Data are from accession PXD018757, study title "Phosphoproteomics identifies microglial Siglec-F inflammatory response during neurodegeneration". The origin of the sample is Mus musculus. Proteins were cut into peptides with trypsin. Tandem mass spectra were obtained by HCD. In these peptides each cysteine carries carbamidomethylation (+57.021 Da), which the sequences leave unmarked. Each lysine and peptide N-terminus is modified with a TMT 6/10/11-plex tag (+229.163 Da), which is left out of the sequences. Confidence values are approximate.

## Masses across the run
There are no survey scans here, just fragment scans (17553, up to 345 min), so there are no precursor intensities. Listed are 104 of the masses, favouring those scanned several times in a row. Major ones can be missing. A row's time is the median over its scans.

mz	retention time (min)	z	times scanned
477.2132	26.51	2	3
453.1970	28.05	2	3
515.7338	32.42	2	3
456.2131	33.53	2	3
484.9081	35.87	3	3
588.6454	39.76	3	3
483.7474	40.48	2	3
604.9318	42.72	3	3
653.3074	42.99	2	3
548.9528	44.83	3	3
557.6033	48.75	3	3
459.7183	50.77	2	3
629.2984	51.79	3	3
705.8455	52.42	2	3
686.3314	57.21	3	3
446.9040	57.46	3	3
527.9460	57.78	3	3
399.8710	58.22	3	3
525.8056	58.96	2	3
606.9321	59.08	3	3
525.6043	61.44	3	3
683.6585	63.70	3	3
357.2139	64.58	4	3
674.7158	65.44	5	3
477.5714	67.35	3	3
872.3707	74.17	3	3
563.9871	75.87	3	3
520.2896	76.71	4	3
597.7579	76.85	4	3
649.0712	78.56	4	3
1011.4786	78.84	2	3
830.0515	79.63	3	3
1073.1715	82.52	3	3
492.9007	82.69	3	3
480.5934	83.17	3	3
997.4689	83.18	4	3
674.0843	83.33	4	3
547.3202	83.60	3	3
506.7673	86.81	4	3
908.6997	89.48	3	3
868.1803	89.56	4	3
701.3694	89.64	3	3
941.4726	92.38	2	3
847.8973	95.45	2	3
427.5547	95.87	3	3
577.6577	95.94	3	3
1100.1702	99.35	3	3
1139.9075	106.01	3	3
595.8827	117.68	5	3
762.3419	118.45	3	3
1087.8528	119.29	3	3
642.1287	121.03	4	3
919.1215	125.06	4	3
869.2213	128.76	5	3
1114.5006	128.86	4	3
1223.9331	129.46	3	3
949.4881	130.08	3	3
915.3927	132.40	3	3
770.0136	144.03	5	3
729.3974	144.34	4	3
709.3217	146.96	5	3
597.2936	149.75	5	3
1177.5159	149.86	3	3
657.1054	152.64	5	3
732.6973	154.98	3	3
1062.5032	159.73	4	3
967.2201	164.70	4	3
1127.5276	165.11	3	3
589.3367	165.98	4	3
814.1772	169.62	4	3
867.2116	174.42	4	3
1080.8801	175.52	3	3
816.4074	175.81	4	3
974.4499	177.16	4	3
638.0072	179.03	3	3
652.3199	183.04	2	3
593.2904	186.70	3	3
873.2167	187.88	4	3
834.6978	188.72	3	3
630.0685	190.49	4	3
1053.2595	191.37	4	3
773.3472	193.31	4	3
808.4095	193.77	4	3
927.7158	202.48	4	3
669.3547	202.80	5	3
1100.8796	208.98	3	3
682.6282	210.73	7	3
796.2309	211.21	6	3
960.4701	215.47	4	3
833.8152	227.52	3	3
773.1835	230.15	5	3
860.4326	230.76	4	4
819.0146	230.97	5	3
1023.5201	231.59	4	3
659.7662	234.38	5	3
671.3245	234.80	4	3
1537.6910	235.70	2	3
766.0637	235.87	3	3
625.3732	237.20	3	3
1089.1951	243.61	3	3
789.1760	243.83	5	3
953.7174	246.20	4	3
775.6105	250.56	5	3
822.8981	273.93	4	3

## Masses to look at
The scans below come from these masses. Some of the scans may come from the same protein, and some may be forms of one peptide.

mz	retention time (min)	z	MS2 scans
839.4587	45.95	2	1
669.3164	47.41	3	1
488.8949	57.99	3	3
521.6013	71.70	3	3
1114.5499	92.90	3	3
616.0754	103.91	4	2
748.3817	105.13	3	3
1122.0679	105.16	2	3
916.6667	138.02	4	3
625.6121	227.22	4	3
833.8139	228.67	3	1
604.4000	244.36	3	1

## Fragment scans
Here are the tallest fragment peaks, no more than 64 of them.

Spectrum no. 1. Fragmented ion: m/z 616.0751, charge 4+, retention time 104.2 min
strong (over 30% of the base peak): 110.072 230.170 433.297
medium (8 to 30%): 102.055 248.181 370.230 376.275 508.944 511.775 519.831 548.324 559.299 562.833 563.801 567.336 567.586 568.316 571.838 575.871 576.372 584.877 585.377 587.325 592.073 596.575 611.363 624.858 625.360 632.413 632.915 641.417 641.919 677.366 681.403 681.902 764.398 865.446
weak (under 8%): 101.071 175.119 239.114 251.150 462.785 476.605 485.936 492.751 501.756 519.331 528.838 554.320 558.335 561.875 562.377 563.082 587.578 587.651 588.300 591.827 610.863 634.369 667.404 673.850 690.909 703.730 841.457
First choice: GT[Phospho]QKS[Phospho]IIIHTSEDGK
Assignment confidence: almost certain
Competing matches: none
Source protein: Cannabinoid receptor 1 (Cnr1, P47746)
Fragment matches:
- 376.28: y1 +K
- 433.30: y2 +G
- 548.32: y3 +D
- 677.37: y4 +E
- 764.40: y5 +S
- 865.45: y6 +T
- 501.76: y7^2+ +H
- 673.85: b7^2+
- 492.75: y7-H2O^2+
- 370.23: b2-H3PO4
- 511.78: b5-H3PO4^2+
- 568.32: b6-H3PO4^2+
- 624.86: b7-H3PO4^2+
- 681.40: b8-H3PO4^2+
- 101.07: imm Q
- 102.06: imm E
- 110.07: imm H
- 230.17: whole tag
- 625.36: b7-H3PO4^2+ isotope
- 681.90: b8-H3PO4^2+ isotope

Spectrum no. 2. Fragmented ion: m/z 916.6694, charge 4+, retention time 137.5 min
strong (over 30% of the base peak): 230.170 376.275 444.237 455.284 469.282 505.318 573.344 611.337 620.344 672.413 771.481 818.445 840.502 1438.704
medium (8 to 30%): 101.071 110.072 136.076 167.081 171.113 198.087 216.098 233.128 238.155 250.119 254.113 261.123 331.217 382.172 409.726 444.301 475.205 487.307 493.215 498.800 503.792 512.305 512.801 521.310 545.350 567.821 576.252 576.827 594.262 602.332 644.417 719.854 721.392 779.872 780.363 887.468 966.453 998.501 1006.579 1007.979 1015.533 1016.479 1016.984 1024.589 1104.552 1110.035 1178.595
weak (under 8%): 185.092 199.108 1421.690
First choice: unassigned

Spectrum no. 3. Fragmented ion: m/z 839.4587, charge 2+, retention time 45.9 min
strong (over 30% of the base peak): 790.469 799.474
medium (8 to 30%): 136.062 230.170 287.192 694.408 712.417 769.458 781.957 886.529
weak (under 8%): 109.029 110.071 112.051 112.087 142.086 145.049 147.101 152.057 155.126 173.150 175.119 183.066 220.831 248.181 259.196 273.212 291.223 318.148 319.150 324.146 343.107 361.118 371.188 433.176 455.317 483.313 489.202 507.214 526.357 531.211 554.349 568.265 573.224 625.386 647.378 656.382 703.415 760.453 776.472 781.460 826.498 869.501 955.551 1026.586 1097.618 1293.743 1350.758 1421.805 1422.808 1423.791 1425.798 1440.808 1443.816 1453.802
First choice: GPVAAS[Phospho]PQKER
Assignment confidence: almost certain
Competing matches: none
Source protein: A-kinase anchor protein 5 (Akap5, D3YVF0)
Fragment matches:
- 175.12: y1 +R
- 886.53: y5
- 287.19: b1 +G
- 483.31: b3 +PV
- 554.35: b4 +A
- 625.39: b5 +A
- 869.50: y5-NH3
- 955.55: y6-H3PO4
- 1026.59: y7-H3PO4
- 1097.62: y8-H3PO4
- 1293.74: y10-H3PO4
- 647.38: y10-H3PO4^2+
- 694.41: b6-H3PO4
- 703.42: b10-H3PO4^2+
- 259.20: a1
- 455.32: a3
- 526.36: a4
- 790.47: prec-H3PO4^2+
- 712.42: internal PQKE
- 112.09: imm R-NH3
- 230.17: whole tag

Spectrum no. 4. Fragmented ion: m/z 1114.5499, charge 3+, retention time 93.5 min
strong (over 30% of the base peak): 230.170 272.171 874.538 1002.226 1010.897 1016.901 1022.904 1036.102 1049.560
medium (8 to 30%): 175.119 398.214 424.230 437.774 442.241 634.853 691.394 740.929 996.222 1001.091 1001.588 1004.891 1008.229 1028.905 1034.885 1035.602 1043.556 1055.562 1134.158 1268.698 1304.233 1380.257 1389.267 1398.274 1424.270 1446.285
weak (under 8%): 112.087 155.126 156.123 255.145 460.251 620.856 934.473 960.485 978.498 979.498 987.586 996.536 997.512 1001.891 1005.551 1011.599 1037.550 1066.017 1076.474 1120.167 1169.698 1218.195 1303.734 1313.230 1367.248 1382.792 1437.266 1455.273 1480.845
First choice: MLS[Phospho]TANMKS[Phospho]SQYIPM[Oxidation]HNKQIR
Assignment confidence: less likely
Competing matches: MLS[Phospho]TANMKSS[Phospho]QYIPM[Oxidation]HNKQIR, less likely; MLST[Phospho]ANMKS[Phospho]SQYIPM[Oxidation]HNKQIR, less likely; MLST[Phospho]ANMKSS[Phospho]QYIPM[Oxidation]HNKQIR, less likely
Source protein: E3 ubiquitin-protein ligase RFWD3 (Rfwd3, Q8CIK8), if the peptide is right
Fragment matches for the first candidate:
- 175.12: y1 +R
- 1268.70: y8
- 634.85: y8^2+
- 691.39: y9^2+ +I
- 960.49: b7-H3PO4
- 112.09: imm R-NH3
- 230.17: whole tag

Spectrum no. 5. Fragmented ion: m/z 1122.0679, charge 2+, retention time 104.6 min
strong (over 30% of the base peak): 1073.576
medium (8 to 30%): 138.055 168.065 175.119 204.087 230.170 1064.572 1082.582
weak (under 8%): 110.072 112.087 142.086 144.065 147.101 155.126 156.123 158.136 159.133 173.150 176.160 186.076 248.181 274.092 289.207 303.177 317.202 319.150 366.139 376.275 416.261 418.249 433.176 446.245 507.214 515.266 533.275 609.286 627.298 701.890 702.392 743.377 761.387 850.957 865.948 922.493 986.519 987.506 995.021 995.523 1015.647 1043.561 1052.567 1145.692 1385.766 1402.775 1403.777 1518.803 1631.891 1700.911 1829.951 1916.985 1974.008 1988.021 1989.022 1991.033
First choice: SES[Phospho]LDEEEKLELQR
Assignment confidence: highly likely
Competing matches: none
Source protein: cAMP-regulated phosphoprotein 21 (Arpp21, Q9DCB4)
Fragment matches:
- 175.12: y1 +R
- 303.18: y2 +Q
- 416.26: y3 +L
- 1015.65: y6 +KLE
- 1402.78: y9 +EEE
- 701.89: y9^2+
- 317.20: b1 +S
- 446.25: b2 +E
- 515.27: b3-H3PO4
- 743.38: b5-H3PO4
- 289.21: a1
- 418.25: a2
- 112.09: imm R-NH3
- 230.17: whole tag

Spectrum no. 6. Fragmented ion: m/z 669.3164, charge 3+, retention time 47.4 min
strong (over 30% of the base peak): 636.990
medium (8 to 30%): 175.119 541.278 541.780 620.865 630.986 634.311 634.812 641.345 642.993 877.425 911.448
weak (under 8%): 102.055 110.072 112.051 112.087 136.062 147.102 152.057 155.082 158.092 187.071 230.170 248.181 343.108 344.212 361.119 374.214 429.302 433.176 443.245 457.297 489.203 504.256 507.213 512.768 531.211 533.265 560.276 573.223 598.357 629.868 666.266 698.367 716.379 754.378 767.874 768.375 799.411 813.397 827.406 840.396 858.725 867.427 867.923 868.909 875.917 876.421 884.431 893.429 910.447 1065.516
First choice: GGLS[Phospho]DGEGPPGGRGEAQR
Assignment confidence: almost certain
Competing matches: none
Source protein: Synaptic vesicle glycoprotein 2A (Sv2a, Q9JIS5)
Fragment matches:
- 175.12: y1 +R
- 374.21: y3 +AQ
- 560.28: y5 +GE
- 716.38: y6 +R
- 512.77: y10^2+
- 541.28: y11^2+ +G
- 634.31: y13^2+ +GE
- 344.21: b2 +GG
- 457.30: b3 +L
- 158.09: y1-NH3
- 813.40: y8-NH3
- 910.45: y9-NH3
- 504.26: y10-NH3^2+
- 641.35: b5-H3PO4
- 698.37: b6-H3PO4
- 827.41: b7-H3PO4
- 884.43: b8-H3PO4
- 767.87: b15-H3PO4^2+
- 867.43: b17-H3PO4^2+
- 429.30: a3
- 102.06: imm E
- 112.09: imm R-NH3
- 230.17: whole tag

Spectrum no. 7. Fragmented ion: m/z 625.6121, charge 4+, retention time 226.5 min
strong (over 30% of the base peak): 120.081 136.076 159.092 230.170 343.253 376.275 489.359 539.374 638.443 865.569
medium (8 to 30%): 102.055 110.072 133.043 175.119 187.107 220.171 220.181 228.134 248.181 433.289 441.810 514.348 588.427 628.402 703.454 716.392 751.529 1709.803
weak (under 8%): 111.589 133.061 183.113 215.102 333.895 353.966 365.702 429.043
First choice: LPVVIGGLLDVDCSEDVIK
Assignment confidence: almost certain
Competing matches: none
Source protein: Clathrin heavy chain 1 (Cltc, Q68FD5)
Fragment matches:
- 376.28: y1 +K
- 489.36: y2 +I
- 588.43: y3 +V
- 703.45: y4 +D
- 343.25: b1 +L
- 539.37: b3 +PV
- 638.44: b4 +V
- 751.53: b5 +I
- 865.57: b7 +GG
- 187.11: internal DV-CO
- 215.10: internal DV
- 228.13: internal IGG
- 102.06: imm E
- 133.04: imm C(cam)
- 230.17: whole tag

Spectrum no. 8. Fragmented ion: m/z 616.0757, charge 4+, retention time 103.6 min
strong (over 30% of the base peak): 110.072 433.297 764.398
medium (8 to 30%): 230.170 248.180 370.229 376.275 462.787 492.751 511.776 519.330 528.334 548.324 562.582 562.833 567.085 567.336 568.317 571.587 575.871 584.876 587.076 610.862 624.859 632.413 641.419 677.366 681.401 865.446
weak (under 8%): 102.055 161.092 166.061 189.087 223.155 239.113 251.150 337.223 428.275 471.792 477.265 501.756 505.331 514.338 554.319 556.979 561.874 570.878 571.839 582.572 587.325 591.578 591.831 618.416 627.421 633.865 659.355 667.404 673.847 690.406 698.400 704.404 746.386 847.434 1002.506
Same precursor as scan 1. The peaks in common include scan 1's b7^2+, y1, y2, y3, y4, y5, y6 and y7^2+.
First choice: GT[Phospho]QKS[Phospho]IIIHTSEDGK
Assignment confidence: almost certain
Competing matches: none
Source protein: Cannabinoid receptor 1 (Cnr1, P47746)
Fragment matches:
- 376.28: y1 +K
- 433.30: y2 +G
- 548.32: y3 +D
- 677.37: y4 +E
- 764.40: y5 +S
- 865.45: y6 +T
- 1002.51: y7 +H
- 501.76: y7^2+
- 477.27: b4^2+
- 673.85: b7^2+ +S[Phospho]II
- 659.36: y4-H2O
- 746.39: y5-H2O
- 847.43: y6-H2O
- 492.75: y7-H2O^2+
- 370.23: b2-H3PO4
- 428.28: b4-H3PO4^2+
- 511.78: b5-H3PO4^2+
- 568.32: b6-H3PO4^2+
- 624.86: b7-H3PO4^2+
- 681.40: b8-H3PO4^2+
- 591.58: prec-H3PO4^4+
- 161.09: internal TS-CO
- 189.09: internal TS
- 223.16: internal IH-CO
- 239.11: internal HT
- 251.15: internal IH
- 102.06: imm E
- 110.07: imm H
- 230.17: whole tag
- 591.83: prec-H3PO4^4+ isotope

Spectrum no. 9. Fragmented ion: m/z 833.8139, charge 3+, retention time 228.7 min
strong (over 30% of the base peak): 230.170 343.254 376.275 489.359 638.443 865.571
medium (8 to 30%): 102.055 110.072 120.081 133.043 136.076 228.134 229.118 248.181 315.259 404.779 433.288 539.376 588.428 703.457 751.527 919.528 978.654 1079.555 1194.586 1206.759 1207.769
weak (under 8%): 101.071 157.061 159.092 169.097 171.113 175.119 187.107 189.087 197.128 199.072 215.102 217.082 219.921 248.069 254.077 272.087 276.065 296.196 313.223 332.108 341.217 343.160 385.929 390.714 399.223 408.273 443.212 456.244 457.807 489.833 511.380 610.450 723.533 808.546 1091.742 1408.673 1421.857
Same neutral mass as scan 7, in a different charge state, but 2 min later. Recurring here: scan 7's b3, b4, b5, b7, y1, y2, y3 and y4.
First choice: LPVVIGGLLDVDCSEDVIK
Assignment confidence: almost certain
Competing matches: none
Source protein: Clathrin heavy chain 1 (Cltc, Q68FD5)
Fragment matches:
- 376.28: y1 +K
- 489.36: y2 +I
- 588.43: y3 +V
- 703.46: y4 +D
- 919.53: y6 +SE
- 1079.56: y7 +C
- 1194.59: y8 +D
- 1408.67: y10 +DV
- 343.25: b1 +L
- 539.38: b3 +PV
- 638.44: b4 +V
- 751.53: b5 +I
- 808.55: b6 +G
- 865.57: b7 +G
- 978.65: b8 +L
- 1091.74: b9 +L
- 1206.76: b10 +D
- 315.26: a1
- 511.38: a3
- 610.45: a4
- 723.53: a5
- 171.11: internal IG
- 187.11: internal DV-CO
- 189.09: internal SE-CO
- 197.13: internal PV
- 199.07: internal SE-H2O
- 215.10: internal DV
- 217.08: internal SE
- 228.13: internal IGG
- 229.12: internal LD
- 248.07: internal CS
- 276.07: internal DC
- 296.20: internal PVV
- 332.11: internal SED
- 341.22: internal IGGL
- 399.22: internal GLLD
- 443.21: internal LDVD
- 102.06: imm E
- 133.04: imm C(cam)
- 230.17: whole tag
- 1207.77: b10 isotope

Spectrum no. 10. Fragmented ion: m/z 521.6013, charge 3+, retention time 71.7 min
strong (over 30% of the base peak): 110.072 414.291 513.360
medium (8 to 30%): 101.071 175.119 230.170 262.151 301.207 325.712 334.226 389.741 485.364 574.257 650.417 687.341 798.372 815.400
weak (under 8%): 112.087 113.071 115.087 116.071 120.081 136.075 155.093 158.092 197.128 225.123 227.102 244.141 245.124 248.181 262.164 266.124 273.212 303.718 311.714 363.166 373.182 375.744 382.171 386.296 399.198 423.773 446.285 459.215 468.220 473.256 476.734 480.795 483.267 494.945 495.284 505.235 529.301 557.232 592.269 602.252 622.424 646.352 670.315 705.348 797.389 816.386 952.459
First choice: ALVHQLS[Phospho]NESR
Assignment confidence: almost certain
Competing matches: none
Source protein: Oxysterol-binding protein-related protein 3 (Osbpl3, Q9DBS9)
Fragment matches:
- 175.12: y1 +R
- 262.15: y2 +S
- 505.24: y4 +NE
- 301.21: b1 +A
- 414.29: b2 +L
- 513.36: b3 +V
- 650.42: b4 +H
- 325.71: b4^2+
- 389.74: b5^2+ +Q
- 446.29: b6^2+ +L
- 158.09: y1-NH3
- 244.14: y2-H2O
- 245.12: y2-NH3
- 373.18: y3-H2O
- 574.26: y5-H3PO4
- 687.34: y6-H3PO4
- 815.40: y7-H3PO4
- 952.46: y8-H3PO4
- 476.73: y8-H3PO4^2+
- 480.80: b7-H3PO4^2+
- 273.21: a1
- 386.30: a2
- 485.36: a3
- 622.42: a4
- 266.12: internal HQ
- 101.07: imm Q
- 110.07: imm H
- 112.09: imm R-NH3
- 230.17: whole tag

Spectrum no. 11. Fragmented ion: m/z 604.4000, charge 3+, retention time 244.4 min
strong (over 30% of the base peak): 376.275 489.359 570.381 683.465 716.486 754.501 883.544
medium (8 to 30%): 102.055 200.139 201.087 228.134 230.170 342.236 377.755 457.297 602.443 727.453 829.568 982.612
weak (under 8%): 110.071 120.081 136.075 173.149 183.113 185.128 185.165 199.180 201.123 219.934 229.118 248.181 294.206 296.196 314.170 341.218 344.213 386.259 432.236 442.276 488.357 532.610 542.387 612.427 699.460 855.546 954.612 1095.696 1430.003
First choice: NLLLAEVINIIK
Assignment confidence: almost certain
Competing matches: none
Source protein: 4-aminobutyrate aminotransferase, mitochondrial (Abat, P61922)
Fragment matches:
- 376.28: y1 +K
- 489.36: y2 +I
- 602.44: y3 +I
- 716.49: y4 +N
- 829.57: y5 +I
- 344.21: b1 +N
- 457.30: b2 +L
- 570.38: b3 +L
- 683.47: b4 +L
- 754.50: b5 +A
- 883.54: b6 +E
- 982.61: b7 +V
- 1095.70: b8 +I
- 699.46: y4-NH3
- 542.39: a3
- 855.55: a6
- 954.61: a7
- 185.13: internal LA
- 200.14: internal IN-CO
- 201.09: internal AE
- 201.12: internal EV-CO
- 228.13: internal IN
- 229.12: internal EV
- 314.17: internal LAE
- 341.22: internal INI
- 102.06: imm E
- 230.17: whole tag

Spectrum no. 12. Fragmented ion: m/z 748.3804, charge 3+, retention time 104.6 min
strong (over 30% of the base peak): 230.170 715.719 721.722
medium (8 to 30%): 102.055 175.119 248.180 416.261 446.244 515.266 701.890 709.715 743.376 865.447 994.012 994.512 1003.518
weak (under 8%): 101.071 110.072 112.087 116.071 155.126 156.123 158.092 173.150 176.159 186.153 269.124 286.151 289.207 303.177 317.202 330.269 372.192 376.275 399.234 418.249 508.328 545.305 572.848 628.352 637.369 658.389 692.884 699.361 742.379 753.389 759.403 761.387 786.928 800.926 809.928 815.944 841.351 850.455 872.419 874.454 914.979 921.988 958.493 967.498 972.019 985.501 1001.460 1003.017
Same neutral mass as scan 5, at another charge and at about the same time. Recurring here: that scan's b1, b2, y1, y2, y3 and y9^2+.
First choice: SES[Phospho]LDEEEKLELQR
Assignment confidence: almost certain
Competing matches: none
Source protein: cAMP-regulated phosphoprotein 21 (Arpp21, Q9DCB4)
Fragment matches:
- 175.12: y1 +R
- 303.18: y2 +Q
- 416.26: y3 +L
- 545.31: y4 +E
- 658.39: y5 +L
- 508.33: y6^2+ +K
- 572.85: y7^2+ +E
- 637.37: y8^2+ +E
- 701.89: y9^2+ +E
- 759.40: y10^2+ +D
- 815.94: y11^2+ +L
- 317.20: b1 +S
- 446.24: b2 +E
- 841.35: b5 +S[Phospho]LD
- 158.09: y1-NH3
- 286.15: y2-NH3
- 399.23: y3-NH3
- 692.88: y9-H2O^2+
- 850.46: y12-H3PO4^2+
- 914.98: y13-H3PO4^2+
- 515.27: b3-H3PO4
- 628.35: b4-H3PO4
- 743.38: b5-H3PO4
- 872.42: b6-H3PO4
- 1001.46: b7-H3PO4
- 800.93: b10-H3PO4^2+
- 865.45: b11-H3PO4^2+
- 921.99: b12-H3PO4^2+
- 289.21: a1
- 418.25: a2
- 715.72: prec-H3PO4^3+
- 742.38: prec-H2O^3+
- 101.07: imm Q
- 102.06: imm E
- 112.09: imm R-NH3
- 230.17: whole tag

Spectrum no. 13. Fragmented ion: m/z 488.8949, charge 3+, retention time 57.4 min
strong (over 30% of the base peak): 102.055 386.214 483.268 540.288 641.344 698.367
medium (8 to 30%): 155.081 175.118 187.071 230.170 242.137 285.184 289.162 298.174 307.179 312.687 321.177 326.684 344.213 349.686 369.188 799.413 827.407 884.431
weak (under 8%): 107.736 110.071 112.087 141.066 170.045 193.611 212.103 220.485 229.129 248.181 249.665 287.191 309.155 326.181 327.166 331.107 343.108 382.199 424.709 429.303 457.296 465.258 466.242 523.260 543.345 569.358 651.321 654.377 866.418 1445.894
Relative to scan 6, the neutral mass is about 541.26 Da lighter. Shared peaks include that scan's b2, b3 and y1. Moved by the same mass, divided by the ion's charge: that scan's y10^2+ to 242.14 (y5^2+ here).
First choice: GGLS[Phospho]DGEGPPGGR
Assignment confidence: almost certain
Competing matches: none
Source protein: Synaptic vesicle glycoprotein 2A (Sv2a, Q9JIS5)
Fragment matches:
- 175.12: y1 +R
- 289.16: y3 +GG
- 386.21: y4 +P
- 193.61: y4^2+
- 483.27: y5 +P
- 242.14: y5^2+
- 540.29: y6 +G
- 287.19: b1 +G
- 344.21: b2 +G
- 457.30: b3 +L
- 369.19: y4-NH3
- 466.24: y5-NH3
- 523.26: y6-NH3
- 651.32: y7-H2O
- 641.34: b5-H3PO4
- 698.37: b6-H3PO4
- 827.41: b7-H3PO4
- 884.43: b8-H3PO4
- 429.30: a3
- 155.08: internal GP
- 187.07: internal GE
- 212.10: internal PGG
- 309.16: internal GPPG
- 102.06: imm E
- 112.09: imm R-NH3
- 230.17: whole tag

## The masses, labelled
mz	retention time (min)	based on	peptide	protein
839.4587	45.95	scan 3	GPVAAS[Phospho]PQKER	Akap5
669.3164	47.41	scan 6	GGLS[Phospho]DGEGPPGGRGEAQR	Sv2a
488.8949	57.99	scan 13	GGLS[Phospho]DGEGPPGGR	Sv2a
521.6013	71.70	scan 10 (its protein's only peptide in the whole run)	ALVHQLS[Phospho]NESR	Osbpl3 (rests on one peptide)
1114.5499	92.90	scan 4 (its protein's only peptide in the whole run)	MLS[Phospho]TANMKS[Phospho]SQYIPM[Oxidation]HNKQIR (only a guess)	Rfwd3, if the peptide is right (rests on one peptide)
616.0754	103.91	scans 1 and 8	GT[Phospho]QKS[Phospho]IIIHTSEDGK	Cnr1
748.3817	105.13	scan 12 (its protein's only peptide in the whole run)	SES[Phospho]LDEEEKLELQR	Arpp21 (rests on one peptide)
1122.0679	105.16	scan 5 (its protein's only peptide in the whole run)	SES[Phospho]LDEEEKLELQR	Arpp21 (rests on one peptide)
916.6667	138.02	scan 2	unknown	-
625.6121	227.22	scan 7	LPVVIGGLLDVDCSEDVIK	Cltc
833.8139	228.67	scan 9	LPVVIGGLLDVDCSEDVIK	Cltc
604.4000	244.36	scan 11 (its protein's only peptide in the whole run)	NLLLAEVINIIK	Abat (rests on one peptide)

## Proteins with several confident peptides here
- Scans 6 and 13: 2 peptides of Synaptic vesicle glycoprotein 2A (Sv2a, Q9JIS5). These scans cover residues 124-141 of its 742 residues.